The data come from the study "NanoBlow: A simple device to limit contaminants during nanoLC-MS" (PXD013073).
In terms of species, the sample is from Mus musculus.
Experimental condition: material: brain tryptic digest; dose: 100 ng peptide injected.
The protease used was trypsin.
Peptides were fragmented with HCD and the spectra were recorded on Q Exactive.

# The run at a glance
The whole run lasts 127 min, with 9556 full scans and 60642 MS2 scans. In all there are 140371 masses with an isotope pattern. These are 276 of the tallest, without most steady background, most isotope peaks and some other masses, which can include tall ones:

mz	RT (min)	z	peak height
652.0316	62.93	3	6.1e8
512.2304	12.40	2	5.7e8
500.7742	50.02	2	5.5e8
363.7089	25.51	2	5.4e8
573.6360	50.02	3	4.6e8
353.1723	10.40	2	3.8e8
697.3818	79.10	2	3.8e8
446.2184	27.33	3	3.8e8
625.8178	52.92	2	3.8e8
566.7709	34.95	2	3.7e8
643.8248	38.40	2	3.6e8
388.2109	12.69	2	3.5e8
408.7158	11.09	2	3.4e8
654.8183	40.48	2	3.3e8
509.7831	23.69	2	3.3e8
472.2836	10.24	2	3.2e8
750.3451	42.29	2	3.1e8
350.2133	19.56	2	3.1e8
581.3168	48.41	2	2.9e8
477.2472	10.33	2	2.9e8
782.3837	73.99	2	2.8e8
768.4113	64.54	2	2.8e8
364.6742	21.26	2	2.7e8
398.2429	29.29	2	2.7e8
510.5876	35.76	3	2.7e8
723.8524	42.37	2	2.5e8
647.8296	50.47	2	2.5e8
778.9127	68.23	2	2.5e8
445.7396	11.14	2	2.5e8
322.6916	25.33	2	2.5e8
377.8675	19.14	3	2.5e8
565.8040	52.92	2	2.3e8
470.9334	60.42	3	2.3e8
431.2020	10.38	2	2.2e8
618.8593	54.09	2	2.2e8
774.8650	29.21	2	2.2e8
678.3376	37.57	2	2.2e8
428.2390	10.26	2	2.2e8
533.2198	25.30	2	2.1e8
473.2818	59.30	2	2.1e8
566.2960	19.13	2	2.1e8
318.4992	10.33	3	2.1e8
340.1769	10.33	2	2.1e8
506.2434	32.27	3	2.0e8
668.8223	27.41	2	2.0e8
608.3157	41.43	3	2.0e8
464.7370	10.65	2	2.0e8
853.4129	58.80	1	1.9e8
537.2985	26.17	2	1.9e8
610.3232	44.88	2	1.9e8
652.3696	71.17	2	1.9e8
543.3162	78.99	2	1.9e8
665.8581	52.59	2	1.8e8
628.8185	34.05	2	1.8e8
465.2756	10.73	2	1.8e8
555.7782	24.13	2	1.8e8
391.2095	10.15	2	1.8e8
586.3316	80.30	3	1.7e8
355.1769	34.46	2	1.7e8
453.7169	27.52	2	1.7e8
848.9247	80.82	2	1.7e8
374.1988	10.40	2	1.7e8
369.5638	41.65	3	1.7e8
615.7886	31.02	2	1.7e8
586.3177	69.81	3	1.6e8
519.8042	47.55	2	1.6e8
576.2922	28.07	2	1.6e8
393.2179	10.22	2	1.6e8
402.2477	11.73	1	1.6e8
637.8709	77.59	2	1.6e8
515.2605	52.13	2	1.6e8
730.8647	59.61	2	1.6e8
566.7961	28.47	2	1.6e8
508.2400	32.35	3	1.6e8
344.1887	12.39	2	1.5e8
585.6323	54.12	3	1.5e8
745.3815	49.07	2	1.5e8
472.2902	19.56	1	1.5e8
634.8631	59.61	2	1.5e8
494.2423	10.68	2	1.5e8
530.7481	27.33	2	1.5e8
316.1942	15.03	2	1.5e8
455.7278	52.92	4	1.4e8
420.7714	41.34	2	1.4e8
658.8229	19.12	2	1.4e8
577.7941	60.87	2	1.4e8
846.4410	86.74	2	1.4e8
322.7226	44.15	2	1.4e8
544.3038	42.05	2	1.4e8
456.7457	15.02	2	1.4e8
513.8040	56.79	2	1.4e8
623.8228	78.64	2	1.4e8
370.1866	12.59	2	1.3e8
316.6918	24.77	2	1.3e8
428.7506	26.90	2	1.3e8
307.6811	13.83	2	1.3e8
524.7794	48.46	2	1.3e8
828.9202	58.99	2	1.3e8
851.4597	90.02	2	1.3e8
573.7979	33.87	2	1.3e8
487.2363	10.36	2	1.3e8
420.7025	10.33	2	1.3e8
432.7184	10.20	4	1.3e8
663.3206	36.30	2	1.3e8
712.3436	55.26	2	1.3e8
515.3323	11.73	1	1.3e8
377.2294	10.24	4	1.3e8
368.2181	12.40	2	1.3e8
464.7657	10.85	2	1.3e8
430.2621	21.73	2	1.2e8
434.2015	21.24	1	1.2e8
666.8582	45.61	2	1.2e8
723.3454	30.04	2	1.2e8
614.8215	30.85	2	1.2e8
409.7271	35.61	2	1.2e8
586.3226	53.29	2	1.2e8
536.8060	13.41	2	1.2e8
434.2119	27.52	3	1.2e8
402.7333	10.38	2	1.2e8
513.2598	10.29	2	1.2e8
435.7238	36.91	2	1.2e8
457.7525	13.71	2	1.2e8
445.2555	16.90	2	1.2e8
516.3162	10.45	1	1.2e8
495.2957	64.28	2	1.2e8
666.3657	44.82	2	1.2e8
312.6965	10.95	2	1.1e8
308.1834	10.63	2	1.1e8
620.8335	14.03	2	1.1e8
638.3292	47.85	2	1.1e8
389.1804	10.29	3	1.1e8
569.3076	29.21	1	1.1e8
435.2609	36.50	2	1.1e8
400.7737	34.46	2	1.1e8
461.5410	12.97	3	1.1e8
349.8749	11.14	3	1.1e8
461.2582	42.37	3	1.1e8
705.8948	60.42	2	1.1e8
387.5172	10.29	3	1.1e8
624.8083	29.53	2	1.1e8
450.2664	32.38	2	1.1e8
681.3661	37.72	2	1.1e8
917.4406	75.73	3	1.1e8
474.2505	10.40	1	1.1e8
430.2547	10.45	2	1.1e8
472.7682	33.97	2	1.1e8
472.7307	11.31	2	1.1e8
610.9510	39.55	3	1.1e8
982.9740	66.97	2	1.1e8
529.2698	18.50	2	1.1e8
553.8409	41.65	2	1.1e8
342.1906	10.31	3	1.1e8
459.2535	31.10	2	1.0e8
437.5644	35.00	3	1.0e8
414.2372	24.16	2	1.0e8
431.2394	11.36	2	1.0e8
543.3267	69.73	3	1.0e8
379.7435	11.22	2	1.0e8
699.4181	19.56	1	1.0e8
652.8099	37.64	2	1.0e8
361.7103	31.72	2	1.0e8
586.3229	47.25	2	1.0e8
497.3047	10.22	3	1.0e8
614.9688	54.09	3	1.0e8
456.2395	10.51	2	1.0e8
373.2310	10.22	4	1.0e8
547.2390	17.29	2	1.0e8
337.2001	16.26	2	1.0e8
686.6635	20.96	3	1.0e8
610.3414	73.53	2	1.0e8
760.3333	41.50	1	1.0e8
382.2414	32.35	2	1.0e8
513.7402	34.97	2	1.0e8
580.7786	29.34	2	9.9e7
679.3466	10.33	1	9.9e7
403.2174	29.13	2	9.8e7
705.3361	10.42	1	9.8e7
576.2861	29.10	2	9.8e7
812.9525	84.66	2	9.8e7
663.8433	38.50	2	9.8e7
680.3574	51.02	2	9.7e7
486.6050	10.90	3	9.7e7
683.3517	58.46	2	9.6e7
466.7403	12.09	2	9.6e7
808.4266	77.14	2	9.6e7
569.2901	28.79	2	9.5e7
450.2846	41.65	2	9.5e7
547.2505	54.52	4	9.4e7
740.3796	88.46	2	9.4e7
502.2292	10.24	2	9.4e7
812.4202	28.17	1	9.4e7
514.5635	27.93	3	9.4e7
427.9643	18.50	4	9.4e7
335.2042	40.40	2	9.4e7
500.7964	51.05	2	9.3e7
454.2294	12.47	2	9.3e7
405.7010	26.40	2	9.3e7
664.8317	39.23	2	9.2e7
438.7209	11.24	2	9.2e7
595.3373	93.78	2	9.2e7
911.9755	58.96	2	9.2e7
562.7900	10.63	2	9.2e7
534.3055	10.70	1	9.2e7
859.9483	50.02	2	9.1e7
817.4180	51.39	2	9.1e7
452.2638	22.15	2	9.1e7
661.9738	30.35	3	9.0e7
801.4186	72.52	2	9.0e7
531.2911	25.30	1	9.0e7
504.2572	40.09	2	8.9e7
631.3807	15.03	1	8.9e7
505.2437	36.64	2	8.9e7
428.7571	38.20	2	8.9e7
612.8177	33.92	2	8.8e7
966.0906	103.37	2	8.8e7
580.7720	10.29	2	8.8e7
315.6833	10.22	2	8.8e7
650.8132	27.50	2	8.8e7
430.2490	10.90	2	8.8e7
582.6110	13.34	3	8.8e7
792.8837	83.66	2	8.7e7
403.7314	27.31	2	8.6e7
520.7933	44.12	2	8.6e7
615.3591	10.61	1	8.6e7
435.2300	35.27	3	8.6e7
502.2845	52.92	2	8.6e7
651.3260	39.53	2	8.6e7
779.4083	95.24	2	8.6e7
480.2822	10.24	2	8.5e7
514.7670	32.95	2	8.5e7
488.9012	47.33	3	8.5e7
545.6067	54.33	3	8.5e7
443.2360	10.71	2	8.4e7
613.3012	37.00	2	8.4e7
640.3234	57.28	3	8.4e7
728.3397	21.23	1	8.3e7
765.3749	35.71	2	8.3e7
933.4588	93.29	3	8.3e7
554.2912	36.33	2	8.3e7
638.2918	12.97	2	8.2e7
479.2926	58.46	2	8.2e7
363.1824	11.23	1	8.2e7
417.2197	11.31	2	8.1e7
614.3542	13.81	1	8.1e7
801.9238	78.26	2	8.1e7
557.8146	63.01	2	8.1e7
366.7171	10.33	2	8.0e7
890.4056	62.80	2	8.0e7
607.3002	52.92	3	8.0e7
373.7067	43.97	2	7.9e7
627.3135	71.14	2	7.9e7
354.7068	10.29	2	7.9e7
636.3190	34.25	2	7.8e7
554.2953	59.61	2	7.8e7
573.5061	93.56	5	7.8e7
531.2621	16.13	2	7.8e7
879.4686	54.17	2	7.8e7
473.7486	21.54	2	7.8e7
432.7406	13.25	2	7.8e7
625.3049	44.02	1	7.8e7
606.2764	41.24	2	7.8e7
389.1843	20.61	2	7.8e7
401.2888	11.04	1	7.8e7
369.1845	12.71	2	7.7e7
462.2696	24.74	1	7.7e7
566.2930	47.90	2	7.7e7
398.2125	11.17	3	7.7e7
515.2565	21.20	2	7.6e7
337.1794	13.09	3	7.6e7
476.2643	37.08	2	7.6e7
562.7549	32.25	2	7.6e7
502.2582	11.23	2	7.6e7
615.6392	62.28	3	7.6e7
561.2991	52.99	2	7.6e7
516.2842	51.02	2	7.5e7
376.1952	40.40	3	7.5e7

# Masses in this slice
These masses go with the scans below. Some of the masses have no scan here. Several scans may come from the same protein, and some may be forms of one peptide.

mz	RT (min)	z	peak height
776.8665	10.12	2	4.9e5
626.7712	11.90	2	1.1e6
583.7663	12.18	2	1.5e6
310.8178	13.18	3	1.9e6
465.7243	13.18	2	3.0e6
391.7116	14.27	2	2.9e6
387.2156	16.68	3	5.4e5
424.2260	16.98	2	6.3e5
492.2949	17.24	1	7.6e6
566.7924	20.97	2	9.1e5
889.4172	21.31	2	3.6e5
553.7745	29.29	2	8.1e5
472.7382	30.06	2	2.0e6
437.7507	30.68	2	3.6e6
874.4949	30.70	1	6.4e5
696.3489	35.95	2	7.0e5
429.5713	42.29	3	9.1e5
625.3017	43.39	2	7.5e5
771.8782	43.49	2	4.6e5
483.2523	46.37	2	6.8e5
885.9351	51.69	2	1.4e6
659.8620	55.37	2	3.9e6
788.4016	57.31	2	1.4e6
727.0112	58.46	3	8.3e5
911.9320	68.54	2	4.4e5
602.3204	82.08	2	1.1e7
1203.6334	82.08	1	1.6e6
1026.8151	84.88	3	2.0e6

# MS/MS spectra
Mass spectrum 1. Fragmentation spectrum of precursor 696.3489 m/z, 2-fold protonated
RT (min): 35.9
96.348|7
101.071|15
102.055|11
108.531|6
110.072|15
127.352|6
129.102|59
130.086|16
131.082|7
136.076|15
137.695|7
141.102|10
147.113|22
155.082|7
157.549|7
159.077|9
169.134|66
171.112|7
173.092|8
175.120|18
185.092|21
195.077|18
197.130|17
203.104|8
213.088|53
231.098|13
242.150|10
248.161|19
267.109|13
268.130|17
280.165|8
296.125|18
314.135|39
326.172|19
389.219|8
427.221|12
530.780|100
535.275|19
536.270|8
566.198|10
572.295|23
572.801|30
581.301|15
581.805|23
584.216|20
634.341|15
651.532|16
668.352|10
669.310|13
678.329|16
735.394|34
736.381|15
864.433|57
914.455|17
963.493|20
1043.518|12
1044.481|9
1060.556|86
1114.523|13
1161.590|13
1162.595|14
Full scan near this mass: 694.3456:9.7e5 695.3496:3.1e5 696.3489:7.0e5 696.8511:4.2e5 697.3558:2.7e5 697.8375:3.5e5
Interpreted peaks: 147.11 y1, 248.16 y2, 535.28 y5, 634.34 y6, 735.39 y7, 864.43 y8, 963.49 y9, 1060.56 y10, 530.78 y10++, 1161.59 y11, 581.30 y11++, 231.10 b2, 129.10 y1-H2O, 130.09 y1-NH3, 1043.52 y10-NH3, 572.30 y11-H2O++, 213.09 b2-H2O, 314.14 b3-H2O, 102.06 a1, 203.10 a2, 131.08 int SA-CO, 159.08 int SA, 169.13 int PV-CO, 197.13 int PV, 326.17 int PVE, 427.22 int TPVE, 572.80 y11-H2O++ 13C, 1162.60 y11 13C
Candidates: {"ETTPVETVSAETK": "near certain"}

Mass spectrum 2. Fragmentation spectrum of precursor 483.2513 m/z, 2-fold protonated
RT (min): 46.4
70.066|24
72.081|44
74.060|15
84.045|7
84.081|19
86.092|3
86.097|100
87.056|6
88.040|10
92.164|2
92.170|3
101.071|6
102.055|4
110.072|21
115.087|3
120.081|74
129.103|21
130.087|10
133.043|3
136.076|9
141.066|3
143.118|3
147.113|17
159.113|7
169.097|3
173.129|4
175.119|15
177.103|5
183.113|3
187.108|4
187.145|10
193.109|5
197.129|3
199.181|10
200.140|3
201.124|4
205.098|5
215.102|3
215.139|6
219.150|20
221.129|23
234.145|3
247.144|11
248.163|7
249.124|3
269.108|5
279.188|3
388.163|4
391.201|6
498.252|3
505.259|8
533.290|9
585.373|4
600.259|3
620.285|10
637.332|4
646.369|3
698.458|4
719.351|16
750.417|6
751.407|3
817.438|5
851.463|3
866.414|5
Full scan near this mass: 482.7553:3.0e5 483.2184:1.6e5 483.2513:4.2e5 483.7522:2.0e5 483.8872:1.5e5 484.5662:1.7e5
Interpreted peaks: 175.12 y1, 505.26 y4, 620.29 y5, 719.35 y6, 866.41 y7, 247.14 b2, 219.15 a2, 187.11 int VD-CO, 215.10 int VD, 72.08 imm. V, 86.10 imm. L/I, 88.04 imm. D, 120.08 imm. F, 133.04 imm. C(cam)
Candidates: {"VFVDGLC[Carbamidomethyl]R": "near certain"}

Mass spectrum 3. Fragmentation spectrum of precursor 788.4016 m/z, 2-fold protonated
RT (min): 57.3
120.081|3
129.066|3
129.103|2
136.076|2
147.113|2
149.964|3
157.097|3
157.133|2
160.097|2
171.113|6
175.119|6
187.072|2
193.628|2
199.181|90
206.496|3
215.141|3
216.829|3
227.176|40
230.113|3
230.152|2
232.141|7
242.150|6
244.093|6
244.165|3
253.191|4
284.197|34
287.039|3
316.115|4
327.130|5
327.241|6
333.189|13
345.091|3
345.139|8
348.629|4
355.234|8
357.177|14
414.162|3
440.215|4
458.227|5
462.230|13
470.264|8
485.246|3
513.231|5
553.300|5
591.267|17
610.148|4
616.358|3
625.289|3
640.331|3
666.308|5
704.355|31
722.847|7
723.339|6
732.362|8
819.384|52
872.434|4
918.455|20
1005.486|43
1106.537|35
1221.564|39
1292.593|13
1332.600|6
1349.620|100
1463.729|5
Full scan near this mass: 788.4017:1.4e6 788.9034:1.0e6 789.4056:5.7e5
Interpreted peaks: 175.12 y1, 232.14 y2, 333.19 y3, 462.23 y4, 591.27 y5, 704.36 y6, 819.38 y7, 918.46 y8, 1005.49 y9, 1106.54 y10, 1221.56 y11, 1292.59 y12, 1349.62 y13, 227.18 b2, 284.20 b3, 355.23 b4, 470.26 b5, 872.43 b9, 1332.60 y13-NH3, 666.31 y13-H2O++, 722.85 y14-H2O++, 723.34 y14-NH3++, 553.30 b6-H2O, 640.33 b7-H2O, 199.18 a2, 327.24 a4, 129.07 int GA, 171.11 int LG, 187.07 int AD, 242.15 int LGA, 244.09 int GAD, 345.14 int GADT, 357.18 int LGAD
Candidates: {"ILGADTSVDLEETGR": "near certain"}

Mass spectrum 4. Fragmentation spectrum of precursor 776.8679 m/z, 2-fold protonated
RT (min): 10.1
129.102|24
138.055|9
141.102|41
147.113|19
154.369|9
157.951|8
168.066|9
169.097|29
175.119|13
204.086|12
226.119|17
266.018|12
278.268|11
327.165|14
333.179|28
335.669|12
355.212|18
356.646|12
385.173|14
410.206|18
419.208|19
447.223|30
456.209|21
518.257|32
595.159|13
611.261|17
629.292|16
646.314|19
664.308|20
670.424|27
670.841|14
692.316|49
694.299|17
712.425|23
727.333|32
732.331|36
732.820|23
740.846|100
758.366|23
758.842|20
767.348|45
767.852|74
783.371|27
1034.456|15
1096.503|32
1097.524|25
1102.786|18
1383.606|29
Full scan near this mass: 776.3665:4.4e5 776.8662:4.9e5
Interpreted peaks: 147.11 y1, 333.18 y3, 447.22 y4, 518.26 y5, 646.31 y6, 783.37 y7, 1096.50 y10, 1383.61 y13, 692.32 y13++, 740.85 y14++, 169.10 b2, 226.12 b3, 327.17 b4, 456.21 b5, 1034.46 b10, 129.10 y1-H2O, 629.29 y6-NH3, 732.33 y14-NH3++, 694.30 b14-H2O++, 141.10 a2, 767.35 p-H2O++, 767.85 p-NH3++, 385.17 int PGTE
Candidates: {"APGTEGQQHQANGEK selected as M+1": "near certain"}

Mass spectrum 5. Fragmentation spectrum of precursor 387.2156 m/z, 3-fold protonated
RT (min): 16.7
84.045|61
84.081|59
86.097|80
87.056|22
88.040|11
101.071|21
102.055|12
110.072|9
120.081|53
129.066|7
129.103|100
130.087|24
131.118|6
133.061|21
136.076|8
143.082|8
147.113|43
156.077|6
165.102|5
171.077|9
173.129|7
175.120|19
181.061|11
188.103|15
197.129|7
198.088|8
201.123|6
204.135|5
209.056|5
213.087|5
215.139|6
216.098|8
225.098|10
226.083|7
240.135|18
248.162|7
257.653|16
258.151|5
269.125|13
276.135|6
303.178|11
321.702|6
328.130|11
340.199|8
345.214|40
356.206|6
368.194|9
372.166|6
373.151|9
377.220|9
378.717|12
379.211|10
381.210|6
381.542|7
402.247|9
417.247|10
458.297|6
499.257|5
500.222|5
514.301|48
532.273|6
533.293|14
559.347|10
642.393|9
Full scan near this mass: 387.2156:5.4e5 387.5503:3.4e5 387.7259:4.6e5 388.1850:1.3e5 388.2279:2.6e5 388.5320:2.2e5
Interpreted peaks: 147.11 y1, 417.25 y4, 514.30 y5, 257.65 y5++, 642.39 y6, 321.70 y6++, 129.10 y1-H2O, 130.09 y1-NH3, 377.22 y7-NH3++, 225.10 b2-H2O, 226.08 b2-NH3, 372.17 b3-H2O, 373.15 b3-NH3, 500.22 b4-H2O, 101.07 a1, 381.21 p-H2O+++, 381.54 p-NH3+++, 269.13 int PGN, 368.19 int PGNV, 84.05 imm. Q-NH3, 84.08 imm. K-NH3, 87.06 imm. N, 120.08 imm. F
Candidates: {"QNFQKPGNVK": "very likely"}

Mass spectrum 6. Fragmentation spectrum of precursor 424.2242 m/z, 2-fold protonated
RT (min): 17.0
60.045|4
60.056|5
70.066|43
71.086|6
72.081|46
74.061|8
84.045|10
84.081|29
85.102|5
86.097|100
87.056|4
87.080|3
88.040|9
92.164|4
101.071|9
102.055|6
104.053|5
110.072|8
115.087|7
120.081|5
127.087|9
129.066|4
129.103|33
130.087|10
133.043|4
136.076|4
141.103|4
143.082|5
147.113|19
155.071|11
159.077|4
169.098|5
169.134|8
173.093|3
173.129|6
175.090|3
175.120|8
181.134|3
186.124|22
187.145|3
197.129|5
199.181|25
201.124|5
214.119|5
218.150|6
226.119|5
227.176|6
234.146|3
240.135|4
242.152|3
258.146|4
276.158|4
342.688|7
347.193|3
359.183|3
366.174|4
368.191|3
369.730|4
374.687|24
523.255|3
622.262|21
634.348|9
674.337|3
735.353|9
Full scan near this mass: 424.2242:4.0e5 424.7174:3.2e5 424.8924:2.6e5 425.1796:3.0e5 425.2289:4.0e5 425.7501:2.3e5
Interpreted peaks: 147.11 y1, 523.26 y5, 374.69 y7++, 197.13 b2, 129.10 y1-H2O, 130.09 y1-NH3, 342.69 y7-CH4SO++, 366.17 y7-NH3++, 169.13 a2, 60.05 imm. S, 70.07 imm. P, 72.08 imm. V, 84.05 imm. Q-NH3, 84.08 imm. K-NH3, 101.07 imm. Q, 104.05 imm. M
Candidates: {"VPQASAM[Oxidation]K": "very likely"}

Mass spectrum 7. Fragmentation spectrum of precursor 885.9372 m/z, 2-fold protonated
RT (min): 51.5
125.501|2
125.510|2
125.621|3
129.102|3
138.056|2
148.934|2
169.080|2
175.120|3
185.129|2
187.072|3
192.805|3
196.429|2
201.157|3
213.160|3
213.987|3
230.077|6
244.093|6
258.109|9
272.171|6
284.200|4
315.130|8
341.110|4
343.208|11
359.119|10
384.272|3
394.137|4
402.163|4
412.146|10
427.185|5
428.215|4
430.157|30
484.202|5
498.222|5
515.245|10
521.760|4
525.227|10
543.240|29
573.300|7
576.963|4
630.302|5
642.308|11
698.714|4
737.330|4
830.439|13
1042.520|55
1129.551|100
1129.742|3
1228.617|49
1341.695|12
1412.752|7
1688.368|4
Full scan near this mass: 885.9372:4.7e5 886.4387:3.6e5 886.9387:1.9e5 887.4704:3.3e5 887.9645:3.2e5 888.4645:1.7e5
Interpreted peaks: 175.12 y1, 272.17 y2, 343.21 y3, 573.30 y5, 830.44 y8, 1042.52 y10, 521.76 y10++, 1129.55 y11, 1228.62 y12, 1341.70 y13, 1412.75 y14, 230.08 b3, 359.12 b4, 430.16 b5, 543.24 b6, 642.31 b7, 341.11 b4-H2O, 412.15 b5-H2O, 525.23 b6-H2O, 402.16 a5, 515.25 a6, 185.13 int AL, 187.07 int GE, 213.16 int LV, 244.09 int GGE, 258.11 int GEA, 315.13 int GGEA
Candidates: {"DGGEALVSPDGTVTEAPR": "near certain"}

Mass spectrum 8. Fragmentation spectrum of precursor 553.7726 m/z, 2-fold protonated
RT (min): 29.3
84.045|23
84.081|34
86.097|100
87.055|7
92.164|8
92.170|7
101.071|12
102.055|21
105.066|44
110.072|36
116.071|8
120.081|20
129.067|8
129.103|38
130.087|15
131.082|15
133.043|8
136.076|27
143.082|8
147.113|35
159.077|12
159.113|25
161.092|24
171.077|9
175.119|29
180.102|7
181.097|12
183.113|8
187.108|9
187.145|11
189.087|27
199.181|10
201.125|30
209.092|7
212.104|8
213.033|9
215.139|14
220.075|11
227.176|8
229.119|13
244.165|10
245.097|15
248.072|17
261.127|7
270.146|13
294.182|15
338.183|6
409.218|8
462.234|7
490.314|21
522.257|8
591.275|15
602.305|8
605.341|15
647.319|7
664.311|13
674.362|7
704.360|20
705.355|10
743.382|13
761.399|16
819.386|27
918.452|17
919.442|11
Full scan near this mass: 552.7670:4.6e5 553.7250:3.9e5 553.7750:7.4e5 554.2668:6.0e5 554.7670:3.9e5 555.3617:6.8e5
Relative to scan 3, this peptide measures about 469.26 Da lighter. The peaks in common include that scan's y1, y4, y5, y6, y7 and y8.
Interpreted peaks: 175.12 y1, 462.23 y4, 591.28 y5, 704.36 y6, 819.39 y7, 918.45 y8, 189.09 b2, 171.08 b2-H2O, 270.15 b3-H2O, 161.09 a2, 84.05 imm. E-H2O, 86.10 imm. L/I, 102.06 imm. E
Candidates: {"TSVDLEETGR": "near certain"}

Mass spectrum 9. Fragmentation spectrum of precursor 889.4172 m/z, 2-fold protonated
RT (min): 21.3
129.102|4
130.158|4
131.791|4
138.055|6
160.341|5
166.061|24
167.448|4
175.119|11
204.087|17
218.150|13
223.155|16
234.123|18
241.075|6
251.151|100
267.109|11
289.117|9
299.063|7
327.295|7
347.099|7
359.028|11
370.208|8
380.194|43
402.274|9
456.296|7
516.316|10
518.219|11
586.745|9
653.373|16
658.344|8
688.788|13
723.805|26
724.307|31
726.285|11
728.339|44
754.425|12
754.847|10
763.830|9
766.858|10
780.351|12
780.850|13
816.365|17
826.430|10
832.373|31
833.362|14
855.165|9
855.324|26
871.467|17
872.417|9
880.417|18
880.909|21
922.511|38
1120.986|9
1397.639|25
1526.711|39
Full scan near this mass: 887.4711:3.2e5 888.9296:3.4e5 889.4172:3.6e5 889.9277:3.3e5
Interpreted peaks: 218.15 y2, 402.27 y4, 516.32 y5, 653.37 y6, 754.43 y7, 922.51 y9, 1397.64 y13, 1526.71 y14, 832.37 y15++, 251.15 b2, 380.19 b3, 726.29 b6, 855.32 b7, 723.81 b13++, 780.35 b14++, 129.10 y1-H2O, 754.85 y14-H2O++, 223.16 a2, 880.42 p-NH3++, 267.11 int HE, 347.10 int EGC[Carbamidomethyl], 370.21 int NALA, 724.31 b13++ 13C, 780.85 b14++ 13C
Candidates: {"IHEGC[Carbamidomethyl]EEPATHNALAK selected as M+1": "very likely"}

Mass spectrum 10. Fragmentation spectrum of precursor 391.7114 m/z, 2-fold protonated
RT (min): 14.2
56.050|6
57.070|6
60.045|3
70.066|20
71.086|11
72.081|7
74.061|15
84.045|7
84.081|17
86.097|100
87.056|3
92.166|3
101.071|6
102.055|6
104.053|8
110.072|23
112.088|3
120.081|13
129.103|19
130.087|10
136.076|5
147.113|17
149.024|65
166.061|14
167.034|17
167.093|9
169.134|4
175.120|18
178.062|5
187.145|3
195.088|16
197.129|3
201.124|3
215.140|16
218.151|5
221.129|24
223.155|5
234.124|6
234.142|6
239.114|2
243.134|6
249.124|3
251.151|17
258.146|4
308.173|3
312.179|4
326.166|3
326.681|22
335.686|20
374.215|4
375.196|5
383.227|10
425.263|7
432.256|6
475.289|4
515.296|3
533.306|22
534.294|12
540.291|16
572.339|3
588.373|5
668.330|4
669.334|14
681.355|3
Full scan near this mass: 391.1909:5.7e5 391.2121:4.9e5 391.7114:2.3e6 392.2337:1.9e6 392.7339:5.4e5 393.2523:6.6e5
Interpreted peaks: 147.11 y1, 234.14 y2, 534.29 y5, 681.36 y6, 249.12 b2, 129.10 y1-H2O, 130.09 y1-NH3, 74.06 a1, 221.13 a2, 60.05 imm. S, 72.08 imm. V, 84.08 imm. K-NH3, 87.06 imm. N, 120.08 imm. F
Candidates: {"TFNSVSK": "very likely"}

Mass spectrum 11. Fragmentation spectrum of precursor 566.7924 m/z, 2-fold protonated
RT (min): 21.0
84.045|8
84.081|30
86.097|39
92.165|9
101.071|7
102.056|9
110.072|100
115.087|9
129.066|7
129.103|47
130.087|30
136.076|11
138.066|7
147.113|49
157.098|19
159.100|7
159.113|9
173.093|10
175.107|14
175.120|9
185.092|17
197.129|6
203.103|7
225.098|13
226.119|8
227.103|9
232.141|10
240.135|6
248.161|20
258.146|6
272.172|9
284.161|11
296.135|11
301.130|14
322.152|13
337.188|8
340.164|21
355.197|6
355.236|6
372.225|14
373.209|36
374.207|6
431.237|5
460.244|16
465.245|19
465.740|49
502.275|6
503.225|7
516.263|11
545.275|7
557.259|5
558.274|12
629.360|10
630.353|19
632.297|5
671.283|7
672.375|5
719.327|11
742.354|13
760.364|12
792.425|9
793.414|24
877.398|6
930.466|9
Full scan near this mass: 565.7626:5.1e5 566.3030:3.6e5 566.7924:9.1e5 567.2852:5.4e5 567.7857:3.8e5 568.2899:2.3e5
Interpreted peaks: 147.11 y1, 373.21 y3, 630.35 y6, 793.41 y7, 930.47 y8, 465.74 y8++, 516.26 y9++, 203.10 b2, 340.16 b3, 503.23 b4, 760.36 b7, 129.10 y1-H2O, 130.09 y1-NH3, 258.15 y2-H2O, 355.20 y3-H2O, 185.09 b2-H2O, 322.15 b3-H2O, 742.35 b7-H2O, 175.11 a2, 558.27 p-NH3++, 227.10 int PQ[Deamidated], 301.13 int HY, 84.08 imm. K-NH3, 86.10 imm. L/I, 110.07 imm. H, 136.08 imm. Y
Candidates: {"TTHYGSLPQ[Deamidated]K": "near certain"}

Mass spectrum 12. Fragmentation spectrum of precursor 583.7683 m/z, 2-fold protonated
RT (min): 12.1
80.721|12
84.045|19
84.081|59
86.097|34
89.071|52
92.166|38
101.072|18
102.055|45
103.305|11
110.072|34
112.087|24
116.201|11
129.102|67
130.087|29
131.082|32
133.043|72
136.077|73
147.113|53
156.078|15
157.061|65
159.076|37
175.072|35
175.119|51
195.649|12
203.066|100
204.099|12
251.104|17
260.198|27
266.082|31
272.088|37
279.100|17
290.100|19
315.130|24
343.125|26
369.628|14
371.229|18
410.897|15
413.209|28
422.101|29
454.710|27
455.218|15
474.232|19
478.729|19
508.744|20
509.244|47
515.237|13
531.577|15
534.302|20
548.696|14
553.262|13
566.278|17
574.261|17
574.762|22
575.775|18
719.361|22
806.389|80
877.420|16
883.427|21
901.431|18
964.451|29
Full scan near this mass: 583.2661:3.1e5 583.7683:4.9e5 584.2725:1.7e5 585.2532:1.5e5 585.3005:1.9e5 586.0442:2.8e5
Interpreted peaks: 147.11 y1, 260.20 y2, 719.36 y6, 806.39 y7, 877.42 y8, 964.45 y9, 203.07 b2, 290.10 b3, 129.10 y1-H2O, 130.09 y1-NH3, 371.23 y3-H2O, 272.09 b3-H2O, 343.13 b4-H2O, 175.07 a2, 574.76 p-H2O++, 84.05 imm. E-H2O, 84.08 imm. K-NH3, 86.10 imm. L/I, 101.07 imm. Q, 102.06 imm. E
Candidates: {"SDSASDSQEIK": "near certain"}

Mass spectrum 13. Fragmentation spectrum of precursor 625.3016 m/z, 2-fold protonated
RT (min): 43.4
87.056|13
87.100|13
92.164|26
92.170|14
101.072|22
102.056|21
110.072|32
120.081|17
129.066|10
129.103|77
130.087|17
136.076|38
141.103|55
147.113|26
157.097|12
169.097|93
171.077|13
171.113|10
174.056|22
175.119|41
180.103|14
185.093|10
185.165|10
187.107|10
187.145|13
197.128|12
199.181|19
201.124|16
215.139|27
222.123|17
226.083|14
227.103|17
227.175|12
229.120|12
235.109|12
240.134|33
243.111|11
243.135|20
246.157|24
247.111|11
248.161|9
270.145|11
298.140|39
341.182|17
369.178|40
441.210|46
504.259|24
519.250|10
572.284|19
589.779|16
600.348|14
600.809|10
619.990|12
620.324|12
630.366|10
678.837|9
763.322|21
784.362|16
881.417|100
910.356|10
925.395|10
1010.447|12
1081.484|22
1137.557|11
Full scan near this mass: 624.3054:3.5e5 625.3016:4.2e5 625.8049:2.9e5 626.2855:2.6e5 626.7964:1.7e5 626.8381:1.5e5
Interpreted peaks: 175.12 y1, 572.28 y4, 784.36 y6, 881.42 y7, 441.21 y7++, 589.78 y10++, 169.10 b2, 240.13 b3, 369.18 b4, 222.12 b3-H2O, 141.10 a2, 341.18 a4, 227.10 int EP, 235.11 int SF, 298.14 int PAE, 102.06 imm. E, 120.08 imm. F, 136.08 imm. Y
Candidates: {"APAEPPDYSFR": "near certain"}

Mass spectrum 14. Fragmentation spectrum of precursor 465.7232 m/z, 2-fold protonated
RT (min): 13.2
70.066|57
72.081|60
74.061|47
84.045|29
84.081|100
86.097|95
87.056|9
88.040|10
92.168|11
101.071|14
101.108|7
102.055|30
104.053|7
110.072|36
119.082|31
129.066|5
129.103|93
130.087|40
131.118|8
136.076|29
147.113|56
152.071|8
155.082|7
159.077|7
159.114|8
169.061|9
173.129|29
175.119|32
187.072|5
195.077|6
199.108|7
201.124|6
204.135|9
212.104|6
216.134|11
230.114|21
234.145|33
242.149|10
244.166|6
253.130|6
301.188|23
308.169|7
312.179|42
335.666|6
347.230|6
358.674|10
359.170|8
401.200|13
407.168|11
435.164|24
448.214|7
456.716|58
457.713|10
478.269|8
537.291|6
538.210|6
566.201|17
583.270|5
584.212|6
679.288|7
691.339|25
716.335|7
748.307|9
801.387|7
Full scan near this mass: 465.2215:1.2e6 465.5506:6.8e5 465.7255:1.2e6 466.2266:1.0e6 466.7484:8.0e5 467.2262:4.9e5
Interpreted peaks: 147.11 y1, 234.15 y2, 347.23 y3, 478.27 y4, 308.17 y5++, 801.39 y7, 401.20 y7++, 187.07 b2, 584.21 b5, 129.10 y1-H2O, 130.09 y1-NH3, 216.13 y2-H2O, 169.06 b2-H2O, 435.16 b4-H2O, 566.20 b5-H2O, 679.29 b6-H2O, 102.06 a1, 159.08 a2, 456.72 p-H2O++, 84.05 imm. E-H2O, 84.08 imm. K-NH3, 86.10 imm. L/I, 101.11 imm. K, 104.05 imm. M, 110.07 imm. H
Candidates: {"EGEHMLSK": "near certain"}

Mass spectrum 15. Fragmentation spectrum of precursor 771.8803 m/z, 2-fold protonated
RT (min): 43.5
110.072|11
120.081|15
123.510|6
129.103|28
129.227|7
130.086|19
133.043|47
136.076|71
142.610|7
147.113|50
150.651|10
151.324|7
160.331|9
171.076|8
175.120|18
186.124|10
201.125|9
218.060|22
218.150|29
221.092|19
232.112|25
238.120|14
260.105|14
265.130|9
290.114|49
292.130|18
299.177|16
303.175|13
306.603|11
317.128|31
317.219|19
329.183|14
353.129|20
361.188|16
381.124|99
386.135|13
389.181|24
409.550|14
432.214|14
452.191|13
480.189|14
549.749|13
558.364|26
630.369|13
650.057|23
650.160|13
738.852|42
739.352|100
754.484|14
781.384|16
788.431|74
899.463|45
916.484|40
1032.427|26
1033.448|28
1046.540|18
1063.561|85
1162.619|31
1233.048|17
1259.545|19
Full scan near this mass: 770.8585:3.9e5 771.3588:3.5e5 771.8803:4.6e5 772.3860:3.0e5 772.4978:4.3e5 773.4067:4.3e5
Interpreted peaks: 147.11 y1, 630.37 y5, 788.43 y7, 916.48 y8, 1063.56 y9, 1162.62 y10, 221.09 b2, 381.12 b3, 480.19 b4, 129.10 y1-H2O, 130.09 y1-NH3, 899.46 y8-NH3, 1046.54 y9-NH3, 353.13 a3, 218.06 int GC[Carbamidomethyl], 232.11 int C[Carbamidomethyl]V-CO, 260.11 int C[Carbamidomethyl]V, 317.13 int GC[Carbamidomethyl]V, 120.08 imm. F, 133.04 imm. C(cam), 136.08 imm. Y
Candidates: {"YGC[Carbamidomethyl]VFQGTNQQIK": "near certain"}

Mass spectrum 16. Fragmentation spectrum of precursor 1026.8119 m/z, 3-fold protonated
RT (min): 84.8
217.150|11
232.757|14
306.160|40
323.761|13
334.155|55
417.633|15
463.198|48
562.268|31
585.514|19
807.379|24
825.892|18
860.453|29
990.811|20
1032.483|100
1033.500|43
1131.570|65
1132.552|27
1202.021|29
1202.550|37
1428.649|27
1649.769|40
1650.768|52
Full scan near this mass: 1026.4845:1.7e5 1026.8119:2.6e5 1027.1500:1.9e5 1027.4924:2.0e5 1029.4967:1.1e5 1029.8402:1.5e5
Interpreted peaks: 860.45 y7, 1032.48 y9, 1131.57 y10, 1650.77 y15, 825.89 y15++, 1202.55 y22++, 334.16 b2, 463.20 b3, 562.27 b4, 1428.65 b12, 1202.02 b22-H2O++, 306.16 a2
Candidates: {"FWEVISDEHGIDPSGN[Deamidated]YVGDSDLQLER": "toss-up"}

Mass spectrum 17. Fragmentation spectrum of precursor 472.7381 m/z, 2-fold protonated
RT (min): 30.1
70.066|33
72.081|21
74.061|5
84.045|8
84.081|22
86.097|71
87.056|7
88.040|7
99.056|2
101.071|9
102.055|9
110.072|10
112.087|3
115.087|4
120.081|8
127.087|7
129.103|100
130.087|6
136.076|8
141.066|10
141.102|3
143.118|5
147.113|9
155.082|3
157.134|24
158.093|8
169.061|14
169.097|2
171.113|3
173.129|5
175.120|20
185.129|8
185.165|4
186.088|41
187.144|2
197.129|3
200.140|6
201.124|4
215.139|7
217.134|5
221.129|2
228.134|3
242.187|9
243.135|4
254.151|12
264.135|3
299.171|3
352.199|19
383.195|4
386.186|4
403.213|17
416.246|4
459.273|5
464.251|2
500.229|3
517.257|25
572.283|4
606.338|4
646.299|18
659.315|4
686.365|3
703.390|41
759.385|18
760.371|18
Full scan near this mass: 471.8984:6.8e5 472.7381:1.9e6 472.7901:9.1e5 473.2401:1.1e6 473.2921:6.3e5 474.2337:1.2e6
Interpreted peaks: 175.12 y1, 403.21 y3, 517.26 y4, 646.30 y5, 759.39 y6, 186.09 b2, 299.17 b3, 386.19 y3-NH3, 500.23 y4-NH3, 169.06 b2-NH3, 158.09 a2, 70.07 imm. P, 84.05 imm. E-H2O, 86.10 imm. L/I, 87.06 imm. N, 102.06 imm. E, 112.09 imm. R-NH3
Candidates: {"ANLENPMR": "near certain"}

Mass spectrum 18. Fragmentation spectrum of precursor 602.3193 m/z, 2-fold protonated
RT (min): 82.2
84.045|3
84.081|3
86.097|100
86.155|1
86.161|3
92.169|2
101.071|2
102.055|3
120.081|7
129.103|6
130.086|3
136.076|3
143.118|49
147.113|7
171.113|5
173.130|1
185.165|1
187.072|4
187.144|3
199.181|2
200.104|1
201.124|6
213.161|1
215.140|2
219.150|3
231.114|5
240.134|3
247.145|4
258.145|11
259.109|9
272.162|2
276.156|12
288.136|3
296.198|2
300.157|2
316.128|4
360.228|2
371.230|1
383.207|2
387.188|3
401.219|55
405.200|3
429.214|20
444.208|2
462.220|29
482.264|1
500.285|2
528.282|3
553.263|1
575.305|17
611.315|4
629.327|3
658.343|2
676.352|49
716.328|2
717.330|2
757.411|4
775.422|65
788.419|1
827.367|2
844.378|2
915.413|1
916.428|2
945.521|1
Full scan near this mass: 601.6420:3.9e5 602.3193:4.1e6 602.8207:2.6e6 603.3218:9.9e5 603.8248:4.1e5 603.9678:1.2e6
Interpreted peaks: 147.11 y1, 276.16 y2, 405.20 y3, 462.22 y4, 575.31 y5, 676.35 y6, 775.42 y7, 945.52 y9, 259.11 b2, 316.13 b3, 429.21 b4, 528.28 b5, 629.33 b6, 129.10 y1-H2O, 130.09 y1-NH3, 258.15 y2-H2O, 387.19 y3-H2O, 444.21 y4-H2O, 658.34 y6-H2O, 757.41 y7-H2O, 611.32 b6-H2O, 84.05 a1, 231.11 a2, 288.14 a3, 401.22 a4, 500.29 a5, 143.12 int GI-CO, 171.11 int GI, 173.13 int VT-CO, 185.17 int IV-CO, 187.07 int GE, 187.14 int TI-CO, 201.12 int VT, 213.16 int IV, 215.14 int TI, 272.16 int TIG, 300.16 int IGE, 371.23 int GIVT, 84.08 imm. K-NH3, 86.10 imm. L/I, 101.07 imm. Q, 102.06 imm. E, 120.08 imm. F
Candidates: {"[Gln->pyro-Glu]-QFGIVTIGEEK": "near certain"}

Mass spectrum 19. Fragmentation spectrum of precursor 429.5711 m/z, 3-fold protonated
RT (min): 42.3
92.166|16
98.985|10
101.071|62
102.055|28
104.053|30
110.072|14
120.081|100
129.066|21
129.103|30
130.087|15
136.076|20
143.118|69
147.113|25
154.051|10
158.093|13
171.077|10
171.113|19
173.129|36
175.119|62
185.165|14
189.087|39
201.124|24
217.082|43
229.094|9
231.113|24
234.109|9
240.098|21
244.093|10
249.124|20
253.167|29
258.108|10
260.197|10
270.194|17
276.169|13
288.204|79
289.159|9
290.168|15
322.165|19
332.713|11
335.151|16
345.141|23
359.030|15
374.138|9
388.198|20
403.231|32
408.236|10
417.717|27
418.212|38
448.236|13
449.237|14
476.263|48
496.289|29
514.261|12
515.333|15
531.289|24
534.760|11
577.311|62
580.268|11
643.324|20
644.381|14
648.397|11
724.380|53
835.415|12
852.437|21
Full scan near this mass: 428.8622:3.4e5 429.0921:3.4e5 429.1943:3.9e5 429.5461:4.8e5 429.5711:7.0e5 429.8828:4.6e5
Interpreted peaks: 175.12 y1, 288.20 y2, 403.23 y3, 531.29 y4, 270.19 b2, 496.29 b4, 643.32 b5, 322.17 b5++, 158.09 y1-NH3, 514.26 y4-NH3, 253.17 b2-NH3, 408.24 p-CH4SO+++, 374.14 int PEM[Oxidation], 101.07 imm. Q, 102.06 imm. E, 104.05 imm. M
Candidates: {"LRPEM[Oxidation]LQDLR": "near certain"}

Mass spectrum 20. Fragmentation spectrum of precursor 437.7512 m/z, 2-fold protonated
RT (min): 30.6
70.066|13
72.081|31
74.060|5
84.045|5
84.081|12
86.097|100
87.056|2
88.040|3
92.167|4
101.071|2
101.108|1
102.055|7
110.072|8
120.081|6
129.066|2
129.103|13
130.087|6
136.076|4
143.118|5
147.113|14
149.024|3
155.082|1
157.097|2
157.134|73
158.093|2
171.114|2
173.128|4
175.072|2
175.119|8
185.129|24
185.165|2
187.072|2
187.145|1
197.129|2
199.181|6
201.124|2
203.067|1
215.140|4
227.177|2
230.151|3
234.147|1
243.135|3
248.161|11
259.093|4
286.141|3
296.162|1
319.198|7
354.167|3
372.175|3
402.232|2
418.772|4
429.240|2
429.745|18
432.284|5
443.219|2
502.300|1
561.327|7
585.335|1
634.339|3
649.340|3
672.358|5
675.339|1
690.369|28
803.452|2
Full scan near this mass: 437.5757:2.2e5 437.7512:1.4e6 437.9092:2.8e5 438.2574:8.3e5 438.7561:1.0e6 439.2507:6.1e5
Interpreted peaks: 147.11 y1, 248.16 y2, 319.20 y3, 432.28 y4, 561.33 y5, 690.37 y6, 803.45 y7, 402.23 y7++, 185.13 b2, 443.22 b4, 129.10 y1-H2O, 130.09 y1-NH3, 230.15 y2-H2O, 672.36 y6-H2O, 296.16 b3-H2O, 157.13 a2, 429.24 p-NH3++, 215.14 int LE-CO, 243.14 int LE, 259.09 int EE, 354.17 int LEE-H2O, 372.18 int LEE, 74.06 imm. T, 84.05 imm. E-H2O, 84.08 imm. K-NH3, 86.10 imm. L/I, 101.11 imm. K, 102.06 imm. E
Candidates: {"ALEELATK": "near certain"}

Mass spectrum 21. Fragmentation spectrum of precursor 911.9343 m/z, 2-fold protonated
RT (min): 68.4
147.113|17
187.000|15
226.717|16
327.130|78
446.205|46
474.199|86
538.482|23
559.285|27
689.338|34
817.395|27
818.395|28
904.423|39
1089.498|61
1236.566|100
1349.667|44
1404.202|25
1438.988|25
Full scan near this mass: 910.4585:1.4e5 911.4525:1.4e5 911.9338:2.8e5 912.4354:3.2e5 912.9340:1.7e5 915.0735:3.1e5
Interpreted peaks: 147.11 y1, 689.34 y6, 817.40 y8, 904.42 y9, 1089.50 y11, 1236.57 y12, 1349.67 y13, 327.13 b3, 474.20 b4, 446.21 a4, 818.40 y8 13C
Candidates: {"PDNFIFGQSGAGNNWAK": "near certain"}

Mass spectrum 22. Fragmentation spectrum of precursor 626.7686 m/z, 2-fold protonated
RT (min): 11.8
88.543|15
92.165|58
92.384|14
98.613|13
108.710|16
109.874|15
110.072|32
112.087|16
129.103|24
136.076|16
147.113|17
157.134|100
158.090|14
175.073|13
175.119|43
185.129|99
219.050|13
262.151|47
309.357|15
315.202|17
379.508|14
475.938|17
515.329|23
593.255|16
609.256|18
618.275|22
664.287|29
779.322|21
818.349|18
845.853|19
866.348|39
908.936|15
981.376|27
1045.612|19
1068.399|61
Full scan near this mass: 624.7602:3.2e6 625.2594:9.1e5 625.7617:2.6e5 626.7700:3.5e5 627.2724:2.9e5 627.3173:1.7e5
Interpreted peaks: 175.12 y1, 262.15 y2, 593.26 y5, 664.29 y6, 779.32 y7, 866.35 y8, 981.38 y9, 1068.40 y10, 185.13 b2, 158.09 y1-NH3, 157.13 a2, 112.09 imm. R-NH3
Candidates: {"LASDSDAESDSR": "near certain"}

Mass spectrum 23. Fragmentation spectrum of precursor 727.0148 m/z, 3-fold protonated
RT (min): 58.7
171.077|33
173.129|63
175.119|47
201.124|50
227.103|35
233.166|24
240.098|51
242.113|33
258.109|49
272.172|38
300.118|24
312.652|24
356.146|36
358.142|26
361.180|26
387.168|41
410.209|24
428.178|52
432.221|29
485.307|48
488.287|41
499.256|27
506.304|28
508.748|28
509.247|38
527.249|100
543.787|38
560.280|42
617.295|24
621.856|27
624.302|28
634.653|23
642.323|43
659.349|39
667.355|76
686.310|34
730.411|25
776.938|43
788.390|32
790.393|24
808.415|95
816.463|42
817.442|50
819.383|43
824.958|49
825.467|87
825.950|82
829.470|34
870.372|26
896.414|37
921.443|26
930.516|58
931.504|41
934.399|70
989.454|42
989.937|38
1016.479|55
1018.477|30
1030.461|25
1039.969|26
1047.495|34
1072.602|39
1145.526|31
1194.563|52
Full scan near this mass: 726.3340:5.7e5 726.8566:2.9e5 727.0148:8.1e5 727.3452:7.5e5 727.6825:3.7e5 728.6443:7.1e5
Interpreted peaks: 175.12 y1, 432.22 y4, 560.28 y5, 659.35 y6, 788.39 y7, 1016.48 y9, 508.75 y9++, 1145.53 y10, 686.31 y12++, 808.42 b8, 642.32 y6-NH3
Candidates: {"VGDPPQTLPEEPMEVQGAER": "very likely"}

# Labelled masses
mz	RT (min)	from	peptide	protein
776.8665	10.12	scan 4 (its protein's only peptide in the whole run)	APGTEGQQHQANGEK selected as M+1	Faim2 (rests on one peptide)
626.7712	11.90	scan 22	LASDSDAESDSR	Madd
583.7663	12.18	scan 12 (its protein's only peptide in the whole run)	SDSASDSQEIK	Nmt2 (rests on one peptide)
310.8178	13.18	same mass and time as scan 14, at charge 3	EGEHMLSK	Synj1
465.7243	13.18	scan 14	EGEHMLSK	Synj1
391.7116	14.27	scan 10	TFNSVSK	Gabra1 (or a close relative)
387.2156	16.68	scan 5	QNFQKPGNVK	Apoo
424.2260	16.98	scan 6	VPQASAM[Oxidation]K	Ahcyl2
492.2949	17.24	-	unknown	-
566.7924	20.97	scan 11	TTHYGSLPQ[Deamidated]K	Mbp (or a close relative)
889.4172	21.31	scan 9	IHEGC[Carbamidomethyl]EEPATHNALAK selected as M+1	Cltc
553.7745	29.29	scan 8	TSVDLEETGR	Atp5f1a
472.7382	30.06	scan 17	ANLENPMR	Pdhx
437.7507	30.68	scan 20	ALEELATK	Tppp3
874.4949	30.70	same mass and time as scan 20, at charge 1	ALEELATK	Tppp3
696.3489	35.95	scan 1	ETTPVETVSAETK	Cep170b
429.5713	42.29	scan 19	LRPEM[Oxidation]LQDLR	Hpca
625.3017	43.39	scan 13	APAEPPDYSFR	Cep170b
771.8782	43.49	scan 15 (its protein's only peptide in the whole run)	YGC[Carbamidomethyl]VFQGTNQQIK	Traf3 (rests on one peptide)
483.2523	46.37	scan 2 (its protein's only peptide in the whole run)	VFVDGLC[Carbamidomethyl]R	Rcan1 (rests on one peptide)
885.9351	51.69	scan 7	DGGEALVSPDGTVTEAPR	Ahcyl2
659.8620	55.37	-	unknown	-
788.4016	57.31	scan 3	ILGADTSVDLEETGR	Atp5f1a
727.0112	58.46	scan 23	VGDPPQTLPEEPMEVQGAER	Bag6
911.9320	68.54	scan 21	PDNFIFGQSGAGNNWAK	Tubb3
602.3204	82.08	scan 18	[Gln->pyro-Glu]-QFGIVTIGEEK	Gpm6a
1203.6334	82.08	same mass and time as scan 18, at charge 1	[Gln->pyro-Glu]-QFGIVTIGEEK	Gpm6a
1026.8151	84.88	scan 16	FWEVISDEHGIDPSGN[Deamidated]YVGDSDLQLER (only a guess)	Tubb3, if the peptide is right

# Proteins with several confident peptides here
- Scans 1 and 13: 2 peptides of Centrosomal protein of 170 kDa protein B (Cep170b, Q80U49). These scans cover residues 210-220 and 301-313 of its 1574 residues.
- Scans 3 and 8: 2 peptides of ATP synthase F(1) complex subunit alpha, mitochondrial (Atp5f1a, Q03265). These scans cover residues 59-73 of its 553 residues.
- Scans 6 and 7: 2 peptides of Putative adenosylhomocysteinase 3 (Ahcyl2, Q68FL4). These scans cover residues 82-89 and 102-119 of its 613 residues.